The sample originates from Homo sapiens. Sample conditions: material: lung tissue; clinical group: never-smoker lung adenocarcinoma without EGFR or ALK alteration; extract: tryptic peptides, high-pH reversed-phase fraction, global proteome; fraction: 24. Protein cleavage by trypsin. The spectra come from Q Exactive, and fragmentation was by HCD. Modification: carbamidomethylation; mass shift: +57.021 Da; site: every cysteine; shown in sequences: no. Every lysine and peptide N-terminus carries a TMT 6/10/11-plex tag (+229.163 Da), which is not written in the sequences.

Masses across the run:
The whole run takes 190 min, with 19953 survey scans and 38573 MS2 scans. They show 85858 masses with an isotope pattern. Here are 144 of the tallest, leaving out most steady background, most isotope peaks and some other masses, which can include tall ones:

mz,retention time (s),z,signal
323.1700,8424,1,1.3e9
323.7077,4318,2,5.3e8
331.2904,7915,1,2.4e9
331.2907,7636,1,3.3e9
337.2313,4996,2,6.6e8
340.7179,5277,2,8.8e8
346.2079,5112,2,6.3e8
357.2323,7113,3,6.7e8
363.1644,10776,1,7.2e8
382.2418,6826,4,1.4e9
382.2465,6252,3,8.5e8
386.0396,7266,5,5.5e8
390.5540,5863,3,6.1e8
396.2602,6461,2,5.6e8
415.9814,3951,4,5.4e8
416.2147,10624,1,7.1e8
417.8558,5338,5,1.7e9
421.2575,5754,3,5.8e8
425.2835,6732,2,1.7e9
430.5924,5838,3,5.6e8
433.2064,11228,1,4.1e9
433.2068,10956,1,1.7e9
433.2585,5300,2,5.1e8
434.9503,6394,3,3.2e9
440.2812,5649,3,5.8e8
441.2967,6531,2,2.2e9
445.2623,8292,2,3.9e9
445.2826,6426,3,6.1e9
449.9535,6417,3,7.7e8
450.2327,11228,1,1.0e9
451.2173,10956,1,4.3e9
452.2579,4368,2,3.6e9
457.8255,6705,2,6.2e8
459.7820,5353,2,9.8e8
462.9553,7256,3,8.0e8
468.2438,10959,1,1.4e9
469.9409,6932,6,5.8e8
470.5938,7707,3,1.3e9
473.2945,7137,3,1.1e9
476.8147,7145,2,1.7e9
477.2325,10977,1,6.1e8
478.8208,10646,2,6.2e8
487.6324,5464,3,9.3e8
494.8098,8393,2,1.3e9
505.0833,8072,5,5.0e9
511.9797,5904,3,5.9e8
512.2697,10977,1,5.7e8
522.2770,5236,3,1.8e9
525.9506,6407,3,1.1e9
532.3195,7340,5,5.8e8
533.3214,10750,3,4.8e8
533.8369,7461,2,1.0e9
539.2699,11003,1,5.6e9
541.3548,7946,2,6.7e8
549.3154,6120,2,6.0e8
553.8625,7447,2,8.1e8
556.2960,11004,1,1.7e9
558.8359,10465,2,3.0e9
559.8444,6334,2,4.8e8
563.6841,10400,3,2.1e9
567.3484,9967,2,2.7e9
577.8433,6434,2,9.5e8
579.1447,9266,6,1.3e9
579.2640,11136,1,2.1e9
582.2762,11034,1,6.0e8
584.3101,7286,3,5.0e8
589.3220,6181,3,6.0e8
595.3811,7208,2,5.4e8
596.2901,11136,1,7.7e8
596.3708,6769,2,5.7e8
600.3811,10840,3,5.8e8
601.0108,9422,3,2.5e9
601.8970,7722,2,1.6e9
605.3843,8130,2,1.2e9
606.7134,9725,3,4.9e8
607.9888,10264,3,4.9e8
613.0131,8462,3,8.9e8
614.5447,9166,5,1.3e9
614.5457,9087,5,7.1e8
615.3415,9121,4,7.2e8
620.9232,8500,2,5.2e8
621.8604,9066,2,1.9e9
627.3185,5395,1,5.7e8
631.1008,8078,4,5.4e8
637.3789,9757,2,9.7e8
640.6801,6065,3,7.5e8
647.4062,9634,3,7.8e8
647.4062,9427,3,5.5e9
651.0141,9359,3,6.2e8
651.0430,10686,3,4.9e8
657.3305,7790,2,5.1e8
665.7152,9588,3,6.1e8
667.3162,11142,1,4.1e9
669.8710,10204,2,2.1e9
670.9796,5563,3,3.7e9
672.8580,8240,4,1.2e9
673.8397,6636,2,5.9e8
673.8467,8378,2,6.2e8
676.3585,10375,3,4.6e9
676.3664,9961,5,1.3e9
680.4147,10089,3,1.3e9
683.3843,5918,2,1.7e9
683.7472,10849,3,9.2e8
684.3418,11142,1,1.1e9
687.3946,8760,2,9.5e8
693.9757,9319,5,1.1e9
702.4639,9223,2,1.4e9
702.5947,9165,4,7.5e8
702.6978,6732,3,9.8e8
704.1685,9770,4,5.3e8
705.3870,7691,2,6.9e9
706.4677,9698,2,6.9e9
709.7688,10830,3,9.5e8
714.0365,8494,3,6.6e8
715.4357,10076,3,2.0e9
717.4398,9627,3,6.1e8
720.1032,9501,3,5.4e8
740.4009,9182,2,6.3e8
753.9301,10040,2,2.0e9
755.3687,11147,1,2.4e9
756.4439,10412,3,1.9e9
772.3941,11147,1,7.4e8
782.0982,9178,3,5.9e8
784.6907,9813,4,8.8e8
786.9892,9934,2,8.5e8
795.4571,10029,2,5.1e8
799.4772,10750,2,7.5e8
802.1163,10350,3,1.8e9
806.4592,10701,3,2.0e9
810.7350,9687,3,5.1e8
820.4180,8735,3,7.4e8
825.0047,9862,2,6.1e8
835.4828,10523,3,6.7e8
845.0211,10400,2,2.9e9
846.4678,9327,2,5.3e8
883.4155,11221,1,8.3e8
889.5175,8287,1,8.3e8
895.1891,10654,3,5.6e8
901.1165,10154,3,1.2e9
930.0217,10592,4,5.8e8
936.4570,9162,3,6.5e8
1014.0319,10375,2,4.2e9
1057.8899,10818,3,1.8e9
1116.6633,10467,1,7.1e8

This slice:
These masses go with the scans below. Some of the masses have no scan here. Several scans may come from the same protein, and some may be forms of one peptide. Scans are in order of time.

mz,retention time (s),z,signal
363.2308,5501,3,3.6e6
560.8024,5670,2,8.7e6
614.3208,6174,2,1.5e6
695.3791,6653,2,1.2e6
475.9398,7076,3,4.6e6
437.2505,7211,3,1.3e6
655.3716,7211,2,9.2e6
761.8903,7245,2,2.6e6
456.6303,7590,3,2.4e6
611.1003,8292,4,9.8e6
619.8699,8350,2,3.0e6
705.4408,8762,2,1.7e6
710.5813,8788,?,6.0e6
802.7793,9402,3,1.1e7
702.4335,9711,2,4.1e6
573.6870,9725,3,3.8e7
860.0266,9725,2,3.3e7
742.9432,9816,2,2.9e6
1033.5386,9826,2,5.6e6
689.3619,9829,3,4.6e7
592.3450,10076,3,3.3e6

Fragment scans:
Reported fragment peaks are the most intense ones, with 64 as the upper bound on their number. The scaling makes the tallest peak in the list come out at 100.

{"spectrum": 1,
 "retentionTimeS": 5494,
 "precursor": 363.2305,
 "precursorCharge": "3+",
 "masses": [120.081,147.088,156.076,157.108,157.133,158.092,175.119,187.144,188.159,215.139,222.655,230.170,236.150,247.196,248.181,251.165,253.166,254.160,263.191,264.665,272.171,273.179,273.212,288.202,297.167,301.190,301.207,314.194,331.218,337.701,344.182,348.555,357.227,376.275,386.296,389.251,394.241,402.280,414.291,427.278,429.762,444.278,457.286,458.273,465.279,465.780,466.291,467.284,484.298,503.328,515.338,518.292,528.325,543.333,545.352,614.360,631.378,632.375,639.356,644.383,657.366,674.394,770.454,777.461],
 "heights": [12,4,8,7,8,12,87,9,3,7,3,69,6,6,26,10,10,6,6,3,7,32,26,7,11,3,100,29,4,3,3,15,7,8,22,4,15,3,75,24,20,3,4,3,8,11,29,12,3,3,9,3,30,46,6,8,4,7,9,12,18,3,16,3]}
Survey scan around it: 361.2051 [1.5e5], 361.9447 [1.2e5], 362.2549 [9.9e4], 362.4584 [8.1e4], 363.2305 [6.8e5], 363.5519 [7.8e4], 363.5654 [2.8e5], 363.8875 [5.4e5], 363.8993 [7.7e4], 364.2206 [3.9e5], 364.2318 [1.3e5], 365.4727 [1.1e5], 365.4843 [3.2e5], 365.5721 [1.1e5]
Proposed sequence: ALETLRR (favoured, 80%); AIETLRR (outside chance, 15%)
These differ only by I and L, which have the same mass.
From: Induced myeloid leukemia cell differentiation protein Mcl-1 (MCL1, Q07820) (or a close relative)
Assignments for the leading candidate:
157.108	y(1)-H2O
158.092	y(1)-NH3
175.119	y(1)
187.144	int TL-CO
215.139	int TL
222.655	y(3)(2+)
230.170	tag ion
264.665	y(4)-NH3(2+)
273.179	y(4)(2+)
273.212	a(1)
301.207	b(1)
314.194	y(2)-NH3
331.218	y(2)
337.701	y(5)(2+)
344.182	int LET
357.227	parent-H2O(3+)
386.296	a(2)
394.241	y(6)(2+)
414.291	b(2)
427.278	y(3)-NH3
457.286	b(6)(2+)
515.338	a(3)
528.325	y(4)-NH3
543.333	b(3)
545.352	y(4)
644.383	b(4)
657.366	y(5)-NH3
674.394	y(5)
770.454	y(6)-NH3

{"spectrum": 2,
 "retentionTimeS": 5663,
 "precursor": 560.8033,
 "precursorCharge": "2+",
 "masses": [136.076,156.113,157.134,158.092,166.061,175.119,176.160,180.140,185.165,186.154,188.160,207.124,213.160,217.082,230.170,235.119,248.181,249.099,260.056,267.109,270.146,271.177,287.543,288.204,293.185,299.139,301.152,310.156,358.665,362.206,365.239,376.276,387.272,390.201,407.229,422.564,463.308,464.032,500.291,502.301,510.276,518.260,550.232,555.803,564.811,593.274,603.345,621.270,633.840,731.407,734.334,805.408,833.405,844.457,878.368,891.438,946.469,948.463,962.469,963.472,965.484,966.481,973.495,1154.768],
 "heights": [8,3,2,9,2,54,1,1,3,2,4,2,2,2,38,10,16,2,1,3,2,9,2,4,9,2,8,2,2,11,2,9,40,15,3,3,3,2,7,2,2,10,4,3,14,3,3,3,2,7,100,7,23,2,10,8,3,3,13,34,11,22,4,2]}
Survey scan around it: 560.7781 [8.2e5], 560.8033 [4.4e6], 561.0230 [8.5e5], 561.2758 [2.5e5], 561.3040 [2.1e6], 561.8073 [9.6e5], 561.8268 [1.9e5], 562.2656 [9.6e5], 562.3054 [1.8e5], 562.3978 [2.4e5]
Proposed sequence: CQTDVLR (secure, 99%)
From: Interferon-induced protein with tetratricopeptide repeats 3 (IFIT3, O14879)
Assignments:
158.092	y(1)-NH3
175.119	y(1)
185.165	int VL-CO
213.160	int VL
217.082	int TD
230.170	tag ion
271.177	y(2)-NH3
288.204	y(2)
362.206	a(1)
387.272	y(3)
390.201	b(1)
502.301	y(4)
518.260	b(2)
603.345	y(5)
731.407	y(6)
734.334	b(4)
805.408	a(5)
833.405	b(5)

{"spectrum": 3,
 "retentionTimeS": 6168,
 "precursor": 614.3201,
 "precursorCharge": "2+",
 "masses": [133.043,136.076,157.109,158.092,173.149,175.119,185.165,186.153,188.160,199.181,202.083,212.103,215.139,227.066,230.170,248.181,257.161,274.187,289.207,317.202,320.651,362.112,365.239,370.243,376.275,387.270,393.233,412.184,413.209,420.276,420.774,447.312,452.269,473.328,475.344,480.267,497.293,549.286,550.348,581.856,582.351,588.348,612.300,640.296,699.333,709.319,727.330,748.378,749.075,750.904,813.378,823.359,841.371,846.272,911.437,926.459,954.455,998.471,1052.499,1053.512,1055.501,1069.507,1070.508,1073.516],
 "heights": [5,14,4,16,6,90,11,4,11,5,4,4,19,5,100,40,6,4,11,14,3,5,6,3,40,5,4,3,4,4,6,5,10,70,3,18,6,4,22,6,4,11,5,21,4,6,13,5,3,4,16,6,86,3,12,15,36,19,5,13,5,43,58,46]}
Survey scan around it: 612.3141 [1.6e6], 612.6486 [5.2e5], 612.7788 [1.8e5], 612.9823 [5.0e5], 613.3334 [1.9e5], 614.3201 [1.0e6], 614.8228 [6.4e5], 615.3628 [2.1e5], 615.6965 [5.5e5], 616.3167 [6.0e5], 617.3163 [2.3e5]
Proposed sequence: SYCSNLVR (secure, 99%)
From: FACT complex subunit SPT16 (SUPT16H, Q9Y5B9)
Assignments:
133.043	imm(C(cam))
136.076	imm(Y)
157.109	y(1)-H2O
158.092	y(1)-NH3
175.119	y(1)
230.170	tag ion
257.161	y(2)-NH3
274.187	y(2)
289.207	a(1)
317.202	b(1)
362.112	int CSN
370.243	y(3)-NH3
387.270	y(3)
452.269	a(2)
480.267	b(2)
588.348	y(5)
612.300	a(3)
640.296	b(3)
699.333	a(4)
709.319	b(4)-H2O
727.330	b(4)
748.378	y(6)
813.378	a(5)
823.359	b(5)-H2O
841.371	b(5)
911.437	y(7)
926.459	a(6)
954.455	b(6)

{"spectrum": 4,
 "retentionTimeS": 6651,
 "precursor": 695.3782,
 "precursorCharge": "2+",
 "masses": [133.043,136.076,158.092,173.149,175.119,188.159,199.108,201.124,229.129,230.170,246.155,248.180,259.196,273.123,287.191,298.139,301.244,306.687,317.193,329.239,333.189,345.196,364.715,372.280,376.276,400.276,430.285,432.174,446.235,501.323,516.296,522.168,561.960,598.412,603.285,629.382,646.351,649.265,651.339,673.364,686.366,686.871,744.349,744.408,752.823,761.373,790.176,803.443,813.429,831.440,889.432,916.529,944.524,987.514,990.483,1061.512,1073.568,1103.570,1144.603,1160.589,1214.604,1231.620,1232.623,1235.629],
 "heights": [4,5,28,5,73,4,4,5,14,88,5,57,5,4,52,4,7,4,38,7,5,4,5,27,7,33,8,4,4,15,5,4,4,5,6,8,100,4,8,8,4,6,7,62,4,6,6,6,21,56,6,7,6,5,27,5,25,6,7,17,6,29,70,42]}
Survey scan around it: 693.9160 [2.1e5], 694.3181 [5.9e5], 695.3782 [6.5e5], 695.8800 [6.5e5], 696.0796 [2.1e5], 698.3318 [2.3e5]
Proposed sequence: GITQDSIEAAR (secure, 99%)
From: Protein phosphatase 1 regulatory subunit 16A (PPP1R16A, Q96I34)
Assignments:
158.092	y(1)-NH3
175.119	y(1)
201.124	int SI
229.129	y(2)-NH3
230.170	tag ion
246.155	y(2)
259.196	a(1)
287.191	b(1)
317.193	y(3)
372.280	a(2)
400.276	b(2)
432.174	int TQDS
446.235	y(4)
501.323	b(3)
629.382	b(4)
646.351	y(6)
686.871	parent-NH3(2+)
744.349	y(7)-NH3
744.408	b(5)
761.373	y(7)
803.443	a(6)
813.429	b(6)-H2O
831.440	b(6)
889.432	y(8)
916.529	a(7)
944.524	b(7)
990.483	y(9)
1073.568	b(8)
1103.570	y(10)
1144.603	b(9)

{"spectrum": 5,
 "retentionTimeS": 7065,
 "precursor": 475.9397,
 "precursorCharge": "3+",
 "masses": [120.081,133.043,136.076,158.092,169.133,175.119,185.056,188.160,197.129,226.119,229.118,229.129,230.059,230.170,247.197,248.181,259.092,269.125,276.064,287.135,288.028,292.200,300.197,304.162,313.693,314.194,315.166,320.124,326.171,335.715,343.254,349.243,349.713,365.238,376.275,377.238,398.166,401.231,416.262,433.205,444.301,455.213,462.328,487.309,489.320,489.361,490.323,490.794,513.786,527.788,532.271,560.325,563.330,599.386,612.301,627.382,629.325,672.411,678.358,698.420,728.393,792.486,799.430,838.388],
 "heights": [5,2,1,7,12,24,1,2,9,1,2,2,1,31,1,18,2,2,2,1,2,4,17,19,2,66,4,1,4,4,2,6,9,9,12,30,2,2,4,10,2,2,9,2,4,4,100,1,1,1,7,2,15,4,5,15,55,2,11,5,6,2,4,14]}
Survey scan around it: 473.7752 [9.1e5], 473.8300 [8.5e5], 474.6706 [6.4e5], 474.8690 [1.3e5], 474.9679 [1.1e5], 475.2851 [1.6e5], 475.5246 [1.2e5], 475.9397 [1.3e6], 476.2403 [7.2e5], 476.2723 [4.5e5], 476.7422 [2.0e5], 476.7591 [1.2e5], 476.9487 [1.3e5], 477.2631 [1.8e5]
Proposed sequence: FIHAVPVEER (secure, 99%)
From: Heterogeneous nuclear ribonucleoprotein U-like protein 2 (HNRNPUL2, Q1KMD3)
Assignments:
120.081	imm(F)
158.092	y(1)-NH3
169.133	int VP-CO
175.119	y(1)
197.129	int VP
229.118	int VE
230.170	tag ion
259.092	int EE
287.135	y(2)-NH3
304.162	y(2)
314.194	b(3)(2+)
315.166	y(5)(2+)
326.171	int PVE
349.243	a(1)
349.713	b(4)(2+)
377.238	b(1)
433.205	y(3)
455.213	int PVEE
462.328	a(2)
490.323	b(2)
532.271	y(4)
599.386	a(3)
612.301	y(5)-NH3
627.382	b(3)
629.325	y(5)
698.420	b(4)
728.393	y(6)
799.430	y(7)

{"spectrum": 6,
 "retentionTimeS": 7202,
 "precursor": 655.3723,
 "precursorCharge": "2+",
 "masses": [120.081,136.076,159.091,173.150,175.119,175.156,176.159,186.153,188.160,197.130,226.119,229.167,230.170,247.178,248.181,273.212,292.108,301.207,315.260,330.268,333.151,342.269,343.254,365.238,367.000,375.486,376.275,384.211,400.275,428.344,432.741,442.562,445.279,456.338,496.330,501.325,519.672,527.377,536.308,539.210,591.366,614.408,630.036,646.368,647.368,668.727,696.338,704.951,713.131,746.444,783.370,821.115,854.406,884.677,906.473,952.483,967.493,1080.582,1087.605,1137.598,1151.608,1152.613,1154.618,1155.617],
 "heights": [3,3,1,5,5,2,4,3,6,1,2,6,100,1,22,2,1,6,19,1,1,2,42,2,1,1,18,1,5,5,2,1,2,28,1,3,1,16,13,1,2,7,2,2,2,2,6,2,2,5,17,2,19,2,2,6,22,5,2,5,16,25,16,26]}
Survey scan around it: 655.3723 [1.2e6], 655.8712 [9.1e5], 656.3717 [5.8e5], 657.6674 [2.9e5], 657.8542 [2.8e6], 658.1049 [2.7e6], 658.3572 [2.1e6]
Proposed sequence: LLASCCK (secure, 99%)
From: Syntaxin-binding protein 3 (STXBP3, O00186)
Assignments:
230.170	tag ion
315.260	a(1)
343.254	b(1)
376.275	y(1)
428.344	a(2)
456.338	b(2)
527.377	b(3)
536.308	y(2)
614.408	b(4)
646.368	parent-H2O(2+)
696.338	y(3)
783.370	y(4)
854.406	y(5)
967.493	y(6)

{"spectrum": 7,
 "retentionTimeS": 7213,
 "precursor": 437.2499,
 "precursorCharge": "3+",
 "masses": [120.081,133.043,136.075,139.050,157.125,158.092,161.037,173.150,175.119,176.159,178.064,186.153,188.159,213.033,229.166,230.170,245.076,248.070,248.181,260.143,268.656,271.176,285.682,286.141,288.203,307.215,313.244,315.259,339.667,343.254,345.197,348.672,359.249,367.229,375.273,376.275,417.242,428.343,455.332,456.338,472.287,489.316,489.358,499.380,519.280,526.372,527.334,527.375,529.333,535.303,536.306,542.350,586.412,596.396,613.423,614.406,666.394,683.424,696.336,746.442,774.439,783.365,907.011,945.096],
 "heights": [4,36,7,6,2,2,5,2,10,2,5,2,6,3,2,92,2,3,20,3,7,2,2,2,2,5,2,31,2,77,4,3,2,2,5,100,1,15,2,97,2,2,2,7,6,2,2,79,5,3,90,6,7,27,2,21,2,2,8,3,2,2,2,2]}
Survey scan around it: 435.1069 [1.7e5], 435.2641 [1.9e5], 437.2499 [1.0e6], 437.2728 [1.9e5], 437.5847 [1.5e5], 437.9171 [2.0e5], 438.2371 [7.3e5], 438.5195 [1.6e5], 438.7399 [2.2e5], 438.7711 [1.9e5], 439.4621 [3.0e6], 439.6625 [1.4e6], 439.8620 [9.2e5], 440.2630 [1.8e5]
Same neutral mass as scan 6, in a different charge state and at about the same time. The peaks in common include scan 6's b(1), b(2), b(3), b(4), y(1), y(2), y(3) and y(4).
Proposed sequence: LLASCCK (secure, 99%)
From: Syntaxin-binding protein 3 (STXBP3, O00186)
Assignments:
133.043	imm(C(cam))
230.170	tag ion
248.070	int SC
260.143	y(2)-NH3(2+)
268.656	y(2)(2+)
315.259	a(1)
343.254	b(1)
348.672	y(3)(2+)
359.249	y(1)-NH3
376.275	y(1)
428.343	a(2)
456.338	b(2)
499.380	a(3)
519.280	y(2)-NH3
527.375	b(3)
536.306	y(2)
586.412	a(4)
596.396	b(4)-H2O
614.406	b(4)
696.336	y(3)
746.442	a(5)
774.439	b(5)
783.365	y(4)

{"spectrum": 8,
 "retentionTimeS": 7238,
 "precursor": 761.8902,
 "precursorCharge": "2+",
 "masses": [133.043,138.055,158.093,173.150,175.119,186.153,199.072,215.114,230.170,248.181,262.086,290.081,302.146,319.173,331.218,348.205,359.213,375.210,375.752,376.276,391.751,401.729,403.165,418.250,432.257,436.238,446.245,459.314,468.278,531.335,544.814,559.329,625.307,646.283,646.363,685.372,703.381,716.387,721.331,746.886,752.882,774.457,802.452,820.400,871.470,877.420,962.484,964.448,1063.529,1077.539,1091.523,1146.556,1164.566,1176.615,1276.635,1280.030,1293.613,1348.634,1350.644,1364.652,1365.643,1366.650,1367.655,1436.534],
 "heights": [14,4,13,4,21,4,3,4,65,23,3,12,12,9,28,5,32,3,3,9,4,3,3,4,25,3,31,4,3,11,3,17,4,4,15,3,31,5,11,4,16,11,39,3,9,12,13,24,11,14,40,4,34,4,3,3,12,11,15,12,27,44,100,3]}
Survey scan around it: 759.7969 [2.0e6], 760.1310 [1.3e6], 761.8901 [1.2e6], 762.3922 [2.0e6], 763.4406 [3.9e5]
Proposed sequence: ESLSGVCEISGR (secure, 99%)
From: Defensin alpha 5 (DEFA5, Q01523)
Assignments:
133.043	imm(C(cam))
158.093	y(1)-NH3
175.119	y(1)
215.114	y(2)-NH3
230.170	tag ion
262.086	int CE-CO
290.081	int CE
302.146	y(3)-NH3
319.173	y(3)
331.218	a(1)
359.213	b(1)
403.165	int CEI
418.250	a(2)
432.257	y(4)
446.245	b(2)
531.335	a(3)
559.329	b(3)
646.363	b(4)
685.372	b(5)-H2O
703.381	b(5)
721.331	y(6)
752.882	parent-H2O(2+)
774.457	a(6)
802.452	b(6)
820.400	y(7)
877.420	y(8)
962.484	b(7)
964.448	y(9)
1063.529	a(8)
1077.539	y(10)
1091.523	b(8)
1146.556	y(11)-H2O
1164.566	y(11)

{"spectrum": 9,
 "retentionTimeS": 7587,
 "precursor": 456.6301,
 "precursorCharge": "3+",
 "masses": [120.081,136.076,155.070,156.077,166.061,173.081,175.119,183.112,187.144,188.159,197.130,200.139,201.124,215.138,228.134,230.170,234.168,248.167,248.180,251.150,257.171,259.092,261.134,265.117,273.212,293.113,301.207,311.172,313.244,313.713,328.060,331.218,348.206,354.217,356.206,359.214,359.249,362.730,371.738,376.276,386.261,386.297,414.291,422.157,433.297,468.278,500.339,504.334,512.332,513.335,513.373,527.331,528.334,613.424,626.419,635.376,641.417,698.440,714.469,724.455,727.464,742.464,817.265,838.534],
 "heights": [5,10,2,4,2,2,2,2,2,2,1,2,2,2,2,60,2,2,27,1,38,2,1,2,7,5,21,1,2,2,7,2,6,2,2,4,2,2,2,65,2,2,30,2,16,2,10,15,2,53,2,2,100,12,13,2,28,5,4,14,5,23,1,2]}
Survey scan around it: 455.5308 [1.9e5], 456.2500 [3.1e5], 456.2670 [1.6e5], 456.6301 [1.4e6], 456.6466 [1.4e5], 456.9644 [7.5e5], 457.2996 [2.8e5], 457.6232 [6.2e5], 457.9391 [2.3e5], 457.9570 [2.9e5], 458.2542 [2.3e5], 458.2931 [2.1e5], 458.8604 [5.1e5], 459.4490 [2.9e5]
Proposed sequence: ALNITIHK (secure, 99%)
From: Protein CLEC16A (CLEC16A, Q2KHT3)
Assignments:
187.144	int IT-CO
197.130	int IT-H2O
200.139	int LN-CO
215.138	int IT
228.134	int LN
230.170	tag ion
251.150	int IH
257.171	y(2)(2+)
273.212	a(1)
301.207	b(1)
313.713	y(3)(2+)
359.249	y(1)-NH3
376.276	y(1)
386.297	a(2)
414.291	b(2)
500.339	a(3)
513.335	y(2)
528.334	b(3)
613.424	a(4)
626.419	y(3)
641.417	b(4)
714.469	a(5)
724.455	b(5)-H2O
727.464	y(4)
742.464	b(5)

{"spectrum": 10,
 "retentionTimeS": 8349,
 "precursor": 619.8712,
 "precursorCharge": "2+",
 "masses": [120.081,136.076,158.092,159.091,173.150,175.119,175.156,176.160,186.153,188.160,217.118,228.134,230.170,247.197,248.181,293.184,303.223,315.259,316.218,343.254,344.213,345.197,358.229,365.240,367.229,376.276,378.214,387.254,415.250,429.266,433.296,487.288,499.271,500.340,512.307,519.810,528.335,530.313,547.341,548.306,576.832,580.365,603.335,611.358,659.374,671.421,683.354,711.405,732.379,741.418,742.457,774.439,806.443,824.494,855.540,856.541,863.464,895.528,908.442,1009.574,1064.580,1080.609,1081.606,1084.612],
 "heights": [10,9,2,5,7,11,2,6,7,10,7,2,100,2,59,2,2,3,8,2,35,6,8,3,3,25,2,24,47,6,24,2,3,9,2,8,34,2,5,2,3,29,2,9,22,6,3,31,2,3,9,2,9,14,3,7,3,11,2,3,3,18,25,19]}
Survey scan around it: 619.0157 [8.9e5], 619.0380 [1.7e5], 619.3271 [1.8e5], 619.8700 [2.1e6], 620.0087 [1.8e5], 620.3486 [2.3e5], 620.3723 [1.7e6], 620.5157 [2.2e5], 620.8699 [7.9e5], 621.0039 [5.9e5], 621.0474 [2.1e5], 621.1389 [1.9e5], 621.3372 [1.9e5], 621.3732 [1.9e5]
Proposed sequence: NAIMFGK (secure, 99%)
From: FACT complex subunit SPT16 (SUPT16H, Q9Y5B9)
Assignments:
120.081	imm(F)
230.170	tag ion
316.218	a(1)
344.213	b(1)
376.276	y(1)
387.254	a(2)
415.250	b(2)
433.296	y(2)
500.340	a(3)
528.335	b(3)
580.365	y(3)
611.358	parent-NH3(2+)
659.374	b(4)
711.405	y(4)
806.443	b(5)
824.494	y(5)
863.464	b(6)
895.528	y(6)

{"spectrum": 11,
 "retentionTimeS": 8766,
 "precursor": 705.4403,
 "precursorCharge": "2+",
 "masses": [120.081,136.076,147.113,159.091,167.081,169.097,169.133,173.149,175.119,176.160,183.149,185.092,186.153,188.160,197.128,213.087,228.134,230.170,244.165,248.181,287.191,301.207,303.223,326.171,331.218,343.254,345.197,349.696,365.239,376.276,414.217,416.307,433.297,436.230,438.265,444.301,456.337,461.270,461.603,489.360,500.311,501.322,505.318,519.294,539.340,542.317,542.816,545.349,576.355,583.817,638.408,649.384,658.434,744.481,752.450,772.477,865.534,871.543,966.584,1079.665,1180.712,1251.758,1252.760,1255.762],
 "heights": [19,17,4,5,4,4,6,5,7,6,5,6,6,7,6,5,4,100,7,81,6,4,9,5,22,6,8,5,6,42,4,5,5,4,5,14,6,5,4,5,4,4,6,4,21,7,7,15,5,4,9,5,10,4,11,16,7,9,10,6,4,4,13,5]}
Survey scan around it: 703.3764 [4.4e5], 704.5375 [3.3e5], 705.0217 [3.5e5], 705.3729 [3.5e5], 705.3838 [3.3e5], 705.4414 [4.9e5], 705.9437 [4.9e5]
Proposed sequence: TITLNVYK (secure, 99%)
From: Protein CLEC16A (CLEC16A, Q2KHT3)
Assignments:
136.076	imm(Y)
230.170	tag ion
303.223	a(1)
331.218	b(1)
376.276	y(1)
416.307	a(2)
444.301	b(2)
539.340	y(2)
545.349	b(3)
638.408	y(3)
658.434	b(4)
744.481	a(5)
752.450	y(4)
772.477	b(5)
865.534	y(5)
871.543	b(6)
966.584	y(6)
1079.665	y(7)

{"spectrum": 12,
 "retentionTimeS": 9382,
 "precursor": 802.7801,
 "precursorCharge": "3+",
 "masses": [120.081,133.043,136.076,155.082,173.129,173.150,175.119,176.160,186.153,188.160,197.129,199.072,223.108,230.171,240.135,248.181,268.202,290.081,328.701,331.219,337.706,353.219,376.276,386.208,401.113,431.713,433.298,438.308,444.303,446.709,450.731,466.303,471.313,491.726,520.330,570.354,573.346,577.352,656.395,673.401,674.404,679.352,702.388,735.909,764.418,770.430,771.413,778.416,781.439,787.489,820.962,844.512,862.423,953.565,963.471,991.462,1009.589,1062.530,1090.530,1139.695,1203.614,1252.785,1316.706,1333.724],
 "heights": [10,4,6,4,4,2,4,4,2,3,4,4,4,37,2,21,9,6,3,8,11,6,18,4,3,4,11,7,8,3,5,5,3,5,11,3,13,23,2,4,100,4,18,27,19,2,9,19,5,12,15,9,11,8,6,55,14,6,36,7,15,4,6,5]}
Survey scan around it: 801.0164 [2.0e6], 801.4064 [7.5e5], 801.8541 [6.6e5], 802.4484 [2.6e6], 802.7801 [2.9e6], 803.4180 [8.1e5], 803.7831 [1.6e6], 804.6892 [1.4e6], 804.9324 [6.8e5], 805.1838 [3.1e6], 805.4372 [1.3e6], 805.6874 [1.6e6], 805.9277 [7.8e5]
Proposed sequence: TIEECEVILM[+15.9949]VGLPGSGK (probable, 90%)
From: Heterogeneous nuclear ribonucleoprotein U-like protein 2 (HNRNPUL2, Q1KMD3)
Assignments:
133.043	imm(C(cam))
155.082	int PG
230.171	tag ion
290.081	int EC
328.701	y(5)-H2O(2+)
331.219	b(1)
337.706	y(5)(2+)
376.276	y(1)
433.298	y(2)
444.303	b(2)
520.330	y(3)
573.346	b(3)
577.352	y(4)
656.395	y(5)-H2O
674.404	y(5)
702.388	b(4)
781.439	parent-CH4SO(3+)
787.489	y(6)
844.512	y(7)
862.423	b(5)
963.471	a(6)
991.462	b(6)
1062.530	a(7)
1090.530	b(7)
1139.695	y(10)-CH4SO
1203.614	b(8)
1252.785	y(11)-CH4SO
1316.706	b(9)

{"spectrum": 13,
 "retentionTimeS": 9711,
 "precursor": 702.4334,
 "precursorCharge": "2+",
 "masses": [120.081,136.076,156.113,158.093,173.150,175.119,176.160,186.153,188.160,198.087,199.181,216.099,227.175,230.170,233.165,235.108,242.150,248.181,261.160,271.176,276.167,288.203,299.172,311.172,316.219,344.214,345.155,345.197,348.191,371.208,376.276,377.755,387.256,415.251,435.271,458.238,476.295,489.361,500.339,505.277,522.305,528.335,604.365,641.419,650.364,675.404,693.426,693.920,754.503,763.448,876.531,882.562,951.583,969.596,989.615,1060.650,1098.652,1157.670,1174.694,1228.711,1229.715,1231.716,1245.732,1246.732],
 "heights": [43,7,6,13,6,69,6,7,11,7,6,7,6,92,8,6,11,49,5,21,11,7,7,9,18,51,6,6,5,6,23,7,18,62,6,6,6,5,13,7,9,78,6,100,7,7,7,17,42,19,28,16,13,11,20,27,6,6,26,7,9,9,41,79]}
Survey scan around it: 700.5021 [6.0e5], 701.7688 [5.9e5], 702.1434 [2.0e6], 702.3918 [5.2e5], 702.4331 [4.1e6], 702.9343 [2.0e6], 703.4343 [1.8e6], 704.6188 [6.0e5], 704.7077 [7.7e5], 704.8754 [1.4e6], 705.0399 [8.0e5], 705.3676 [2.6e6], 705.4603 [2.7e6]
Proposed sequence: NAIIIQSFIR (secure, 99%)
From: Ubiquitin-protein ligase E3C (UBE3C, Q15386)
Assignments:
120.081	imm(F)
158.093	y(1)-NH3
175.119	y(1)
198.087	int QS-H2O
199.181	int II-CO
216.099	int QS
227.175	int II
230.170	tag ion
233.165	int FI-CO
235.108	int SF
242.150	int IQ
261.160	int FI
271.176	y(2)-NH3
288.203	y(2)
316.219	a(1)
344.214	b(1)
348.191	int SFI
387.256	a(2)
415.251	b(2)
435.271	y(3)
500.339	a(3)
505.277	y(4)-NH3
522.305	y(4)
528.335	b(3)
641.419	b(4)
650.364	y(5)
693.426	parent-H2O(2+)
693.920	parent-NH3(2+)
754.503	b(5)
763.448	y(6)
876.531	y(7)
882.562	b(6)
951.583	b(7)-H2O
969.596	b(7)
989.615	y(8)
1060.650	y(9)
1098.652	b(8)-H2O

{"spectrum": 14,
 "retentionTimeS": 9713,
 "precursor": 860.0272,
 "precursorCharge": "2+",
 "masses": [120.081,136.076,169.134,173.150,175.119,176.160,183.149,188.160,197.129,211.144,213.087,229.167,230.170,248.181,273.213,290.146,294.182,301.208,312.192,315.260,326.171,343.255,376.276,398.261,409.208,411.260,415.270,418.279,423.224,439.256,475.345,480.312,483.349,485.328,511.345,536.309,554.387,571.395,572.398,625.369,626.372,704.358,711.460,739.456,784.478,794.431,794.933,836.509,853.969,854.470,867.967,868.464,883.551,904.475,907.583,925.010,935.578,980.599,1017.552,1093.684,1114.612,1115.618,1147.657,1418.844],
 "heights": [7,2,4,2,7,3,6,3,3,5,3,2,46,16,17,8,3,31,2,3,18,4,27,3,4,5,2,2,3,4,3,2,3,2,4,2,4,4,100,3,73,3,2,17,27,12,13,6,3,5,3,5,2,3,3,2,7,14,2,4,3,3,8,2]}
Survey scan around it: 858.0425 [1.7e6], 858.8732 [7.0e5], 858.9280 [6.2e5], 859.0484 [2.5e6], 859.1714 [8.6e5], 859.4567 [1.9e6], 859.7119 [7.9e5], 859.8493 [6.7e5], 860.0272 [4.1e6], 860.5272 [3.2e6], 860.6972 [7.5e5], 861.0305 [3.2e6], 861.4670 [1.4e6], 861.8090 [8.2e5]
Proposed sequence: APLDIPVPDPVK (secure, 99%)
From: Proteasome activator complex subunit 1 (PSME1, Q06323)
Assignments:
169.134	int PV-CO
183.149	int PL-CO
197.129	int PV
211.144	int PL
213.087	int PD
230.170	tag ion
273.213	a(1)
294.182	int PVP
301.208	b(1)
326.171	int PLD
376.276	y(1)
398.261	b(2)
409.208	int PVPD
439.256	int PLDI
475.345	y(2)
483.349	a(3)
511.345	b(3)
536.309	int PLDIP
554.387	y(3)-H2O
572.398	y(3)
626.372	b(4)
711.460	a(5)
739.456	b(5)
784.478	y(5)
836.509	b(6)
883.551	y(6)
907.583	a(7)
935.578	b(7)
980.599	y(7)
1093.684	y(8)
1147.657	b(9)
1418.844	y(11)

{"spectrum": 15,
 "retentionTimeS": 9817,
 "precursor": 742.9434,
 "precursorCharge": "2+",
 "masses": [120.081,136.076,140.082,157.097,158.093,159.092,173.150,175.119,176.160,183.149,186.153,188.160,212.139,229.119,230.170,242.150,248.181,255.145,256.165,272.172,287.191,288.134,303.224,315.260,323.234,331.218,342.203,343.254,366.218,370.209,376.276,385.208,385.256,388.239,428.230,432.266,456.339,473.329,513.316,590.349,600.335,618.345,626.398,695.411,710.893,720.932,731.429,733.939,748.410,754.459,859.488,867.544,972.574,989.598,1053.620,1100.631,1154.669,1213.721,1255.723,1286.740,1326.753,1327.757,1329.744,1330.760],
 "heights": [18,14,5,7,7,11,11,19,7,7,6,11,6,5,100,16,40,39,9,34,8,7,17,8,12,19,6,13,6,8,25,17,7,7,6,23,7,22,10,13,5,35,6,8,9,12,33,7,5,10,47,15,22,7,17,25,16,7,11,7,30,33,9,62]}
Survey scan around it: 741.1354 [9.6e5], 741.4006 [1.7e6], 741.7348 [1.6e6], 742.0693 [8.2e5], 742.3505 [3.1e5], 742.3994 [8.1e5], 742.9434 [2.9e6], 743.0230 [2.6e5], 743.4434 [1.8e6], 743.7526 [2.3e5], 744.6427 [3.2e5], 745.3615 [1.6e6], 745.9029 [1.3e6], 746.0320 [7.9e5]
Proposed sequence: TTWLQLQIPR (secure, 99%)
From: Proteasome activator complex subunit 1 (PSME1, Q06323)
Assignments:
158.093	y(1)-NH3
159.092	imm(W)
175.119	y(1)
230.170	tag ion
242.150	int LQ
255.145	y(2)-NH3
272.172	y(2)
288.134	int TW
303.224	a(1)
331.218	b(1)
370.209	int QLQ
385.256	y(3)
428.230	int WLQ
432.266	b(2)
513.316	y(4)
590.349	a(3)
600.335	b(3)-H2O
618.345	b(3)
626.398	y(5)
731.429	b(4)
733.939	parent-H2O(2+)
754.459	y(6)
859.488	b(5)
867.544	y(7)
972.574	b(6)
1053.620	y(8)
1100.631	b(7)
1154.669	y(9)
1213.721	b(8)

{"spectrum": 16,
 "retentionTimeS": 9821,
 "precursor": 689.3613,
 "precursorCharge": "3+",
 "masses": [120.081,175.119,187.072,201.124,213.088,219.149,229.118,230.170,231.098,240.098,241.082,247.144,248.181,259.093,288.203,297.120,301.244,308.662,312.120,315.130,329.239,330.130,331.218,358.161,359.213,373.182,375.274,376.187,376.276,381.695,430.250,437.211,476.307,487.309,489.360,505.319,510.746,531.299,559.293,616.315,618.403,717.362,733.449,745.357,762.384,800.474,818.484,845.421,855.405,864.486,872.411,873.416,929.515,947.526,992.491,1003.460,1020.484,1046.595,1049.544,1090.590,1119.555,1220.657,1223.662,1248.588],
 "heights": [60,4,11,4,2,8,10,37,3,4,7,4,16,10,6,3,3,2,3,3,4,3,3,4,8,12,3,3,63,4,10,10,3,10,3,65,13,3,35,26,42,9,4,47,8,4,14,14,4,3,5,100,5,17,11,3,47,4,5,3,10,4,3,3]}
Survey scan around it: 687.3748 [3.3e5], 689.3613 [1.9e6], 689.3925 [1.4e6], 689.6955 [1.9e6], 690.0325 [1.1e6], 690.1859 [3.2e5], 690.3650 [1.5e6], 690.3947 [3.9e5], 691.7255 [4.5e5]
Proposed sequence: EAEGEQFVEEALEK (secure, 99%)
From: Interferon-induced protein with tetratricopeptide repeats 3 (IFIT3, O14879)
Assignments:
120.081	imm(F)
187.072	int EG
201.124	int VE-CO
219.149	int FV-CO
229.118	int VE
230.170	tag ion
231.098	int EE-CO
241.082	int EE-H2O
247.144	int FV
259.093	int EE
297.120	int GEQ-H2O
312.120	int EEA-H2O
315.130	int GEQ
330.130	int EEA
331.218	a(1)
358.161	int VEE
359.213	b(1)
376.187	int FVE
376.276	y(1)
430.250	b(2)
487.309	y(2)-H2O
505.319	y(2)
531.299	a(3)
559.293	b(3)
616.315	b(4)
618.403	y(3)
717.362	a(5)
745.357	b(5)
800.474	y(5)-H2O
818.484	y(5)
845.421	a(6)
855.405	b(6)-H2O
873.416	b(6)
929.515	y(6)-H2O
947.526	y(6)
992.491	a(7)
1003.460	b(7)-NH3
1020.484	b(7)
1046.595	y(7)
1119.555	b(8)
1248.588	b(9)

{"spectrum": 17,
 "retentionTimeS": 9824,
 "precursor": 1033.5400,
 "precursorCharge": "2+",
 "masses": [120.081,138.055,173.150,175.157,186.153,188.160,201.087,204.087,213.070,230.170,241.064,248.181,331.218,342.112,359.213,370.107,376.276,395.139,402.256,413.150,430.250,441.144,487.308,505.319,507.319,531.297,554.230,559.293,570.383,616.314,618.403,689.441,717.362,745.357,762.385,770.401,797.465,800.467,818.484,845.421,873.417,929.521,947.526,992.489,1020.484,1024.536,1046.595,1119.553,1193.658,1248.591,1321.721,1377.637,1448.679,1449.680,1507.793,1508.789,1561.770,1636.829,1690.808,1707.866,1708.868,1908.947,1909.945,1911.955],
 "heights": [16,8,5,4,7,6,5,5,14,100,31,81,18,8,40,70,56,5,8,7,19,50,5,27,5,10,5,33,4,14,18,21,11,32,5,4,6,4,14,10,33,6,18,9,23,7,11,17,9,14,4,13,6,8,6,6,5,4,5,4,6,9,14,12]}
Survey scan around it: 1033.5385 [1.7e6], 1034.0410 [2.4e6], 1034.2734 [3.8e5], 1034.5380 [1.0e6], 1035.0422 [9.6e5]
Same neutral mass as scan 16, in a different charge state and at about the same time. Recurring here: that scan's b(8), b(9), y(1), y(2), y(3), y(5), y(6) and y(7).
Proposed sequence: EAEGEQFVEEALEK (secure, 99%)
From: Interferon-induced protein with tetratricopeptide repeats 3 (IFIT3, O14879)
Assignments:
120.081	imm(F)
201.087	int AE
230.170	tag ion
331.218	a(1)
359.213	b(1)
376.276	y(1)
402.256	a(2)
430.250	b(2)
487.308	y(2)-H2O
505.319	y(2)
531.297	a(3)
559.293	b(3)
616.314	b(4)
618.403	y(3)
689.441	y(4)
717.362	a(5)
745.357	b(5)
800.467	y(5)-H2O
818.484	y(5)
845.421	a(6)
873.417	b(6)
929.521	y(6)-H2O
947.526	y(6)
992.489	a(7)
1020.484	b(7)
1024.536	parent-H2O(2+)
1046.595	y(7)
1119.553	b(8)
1193.658	y(8)
1248.591	b(9)
1321.721	y(9)
1377.637	b(10)
1448.679	b(11)
1449.680	b(11)+i
1507.793	y(11)
1508.789	y(11)+i
1561.770	b(12)
1636.829	y(12)
1690.808	b(13)
1707.866	y(13)
1708.868	y(13)+i

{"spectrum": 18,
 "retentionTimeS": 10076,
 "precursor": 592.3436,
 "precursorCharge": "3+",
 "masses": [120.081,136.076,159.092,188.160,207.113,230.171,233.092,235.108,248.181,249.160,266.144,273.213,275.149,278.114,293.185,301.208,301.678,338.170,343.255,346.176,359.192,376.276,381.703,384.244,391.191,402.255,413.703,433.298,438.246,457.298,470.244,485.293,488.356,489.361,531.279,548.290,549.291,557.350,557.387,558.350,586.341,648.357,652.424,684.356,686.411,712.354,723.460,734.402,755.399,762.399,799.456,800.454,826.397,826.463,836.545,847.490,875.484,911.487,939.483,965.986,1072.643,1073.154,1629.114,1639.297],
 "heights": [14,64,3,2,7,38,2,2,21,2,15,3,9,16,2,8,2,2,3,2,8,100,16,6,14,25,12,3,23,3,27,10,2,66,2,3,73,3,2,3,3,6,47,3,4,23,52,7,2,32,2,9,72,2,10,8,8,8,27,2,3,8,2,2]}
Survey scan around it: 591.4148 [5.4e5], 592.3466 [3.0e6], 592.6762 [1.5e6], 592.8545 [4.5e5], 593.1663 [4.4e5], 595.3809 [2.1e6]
Proposed sequence: ATM[+15.9949]YNLLAYIK (secure, 99%)
From: Interferon-induced protein with tetratricopeptide repeats 3 (IFIT3, O14879)
Assignments:
136.076	imm(Y)
207.113	int AY-CO
230.171	tag ion
235.108	int AY
273.213	a(1)
278.114	int YN
301.208	b(1)
376.276	y(1)
384.244	b(2)-H2O
402.255	b(2)
485.293	b(3)-CH4SO
489.361	y(2)
531.279	b(3)-H2O
549.291	b(3)
586.341	parent-H2O(3+)
648.357	b(4)-CH4SO
652.424	y(3)
684.356	a(4)
712.354	b(4)
723.460	y(4)
762.399	b(5)-CH4SO
826.397	b(5)
836.545	y(5)
875.484	b(6)-CH4SO
911.487	a(6)
939.483	b(6)

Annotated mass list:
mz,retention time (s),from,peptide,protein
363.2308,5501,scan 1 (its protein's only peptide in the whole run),ALETLRR (I or L uncertain),MCL1 (or a close relative) (rests on one peptide)
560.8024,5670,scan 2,CQTDVLR,IFIT3
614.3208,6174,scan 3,SYCSNLVR,SUPT16H
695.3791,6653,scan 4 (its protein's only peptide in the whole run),GITQDSIEAAR,PPP1R16A (rests on one peptide)
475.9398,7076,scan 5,FIHAVPVEER,HNRNPUL2
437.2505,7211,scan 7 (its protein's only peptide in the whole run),LLASCCK,STXBP3 (rests on one peptide)
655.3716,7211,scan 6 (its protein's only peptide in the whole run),LLASCCK,STXBP3 (rests on one peptide)
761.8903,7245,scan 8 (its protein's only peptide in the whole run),ESLSGVCEISGR,DEFA5 (rests on one peptide)
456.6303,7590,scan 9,ALNITIHK,CLEC16A
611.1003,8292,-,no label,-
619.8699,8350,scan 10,NAIMFGK,SUPT16H
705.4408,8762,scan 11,TITLNVYK,CLEC16A
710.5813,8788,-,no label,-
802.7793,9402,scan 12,TIEECEVILM[+15.9949]VGLPGSGK,HNRNPUL2
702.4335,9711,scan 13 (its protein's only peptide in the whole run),NAIIIQSFIR,UBE3C (rests on one peptide)
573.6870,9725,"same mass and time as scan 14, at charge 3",APLDIPVPDPVK,PSME1
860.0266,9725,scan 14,APLDIPVPDPVK,PSME1
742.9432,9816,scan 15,TTWLQLQIPR,PSME1
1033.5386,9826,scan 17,EAEGEQFVEEALEK,IFIT3
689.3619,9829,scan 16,EAEGEQFVEEALEK,IFIT3
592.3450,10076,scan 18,ATM[+15.9949]YNLLAYIK,IFIT3

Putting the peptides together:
- Scans 2, 16, 17 and 18: 3 peptides of Interferon-induced protein with tetratricopeptide repeats 3 (IFIT3, O14879). These scans cover residues 51-61, 223-236 and 239-245 of its 490 residues.
- Scans 3 and 10: 2 peptides of FACT complex subunit SPT16 (SUPT16H, Q9Y5B9). These scans cover residues 281-288 and 726-732 of its 1047 residues.
- Scans 5 and 12: 2 peptides of Heterogeneous nuclear ribonucleoprotein U-like protein 2 (HNRNPUL2, Q1KMD3). These scans cover residues 430-439 and 448-465 of its 747 residues.
- Scans 9 and 11: 2 peptides of Protein CLEC16A (CLEC16A, Q2KHT3). These scans cover residues 192-199 and 769-776 of its 1053 residues.
- Scans 14 and 15: 2 peptides of Proteasome activator complex subunit 1 (PSME1, Q06323). These scans cover residues 59-70 and 132-141 of its 249 residues.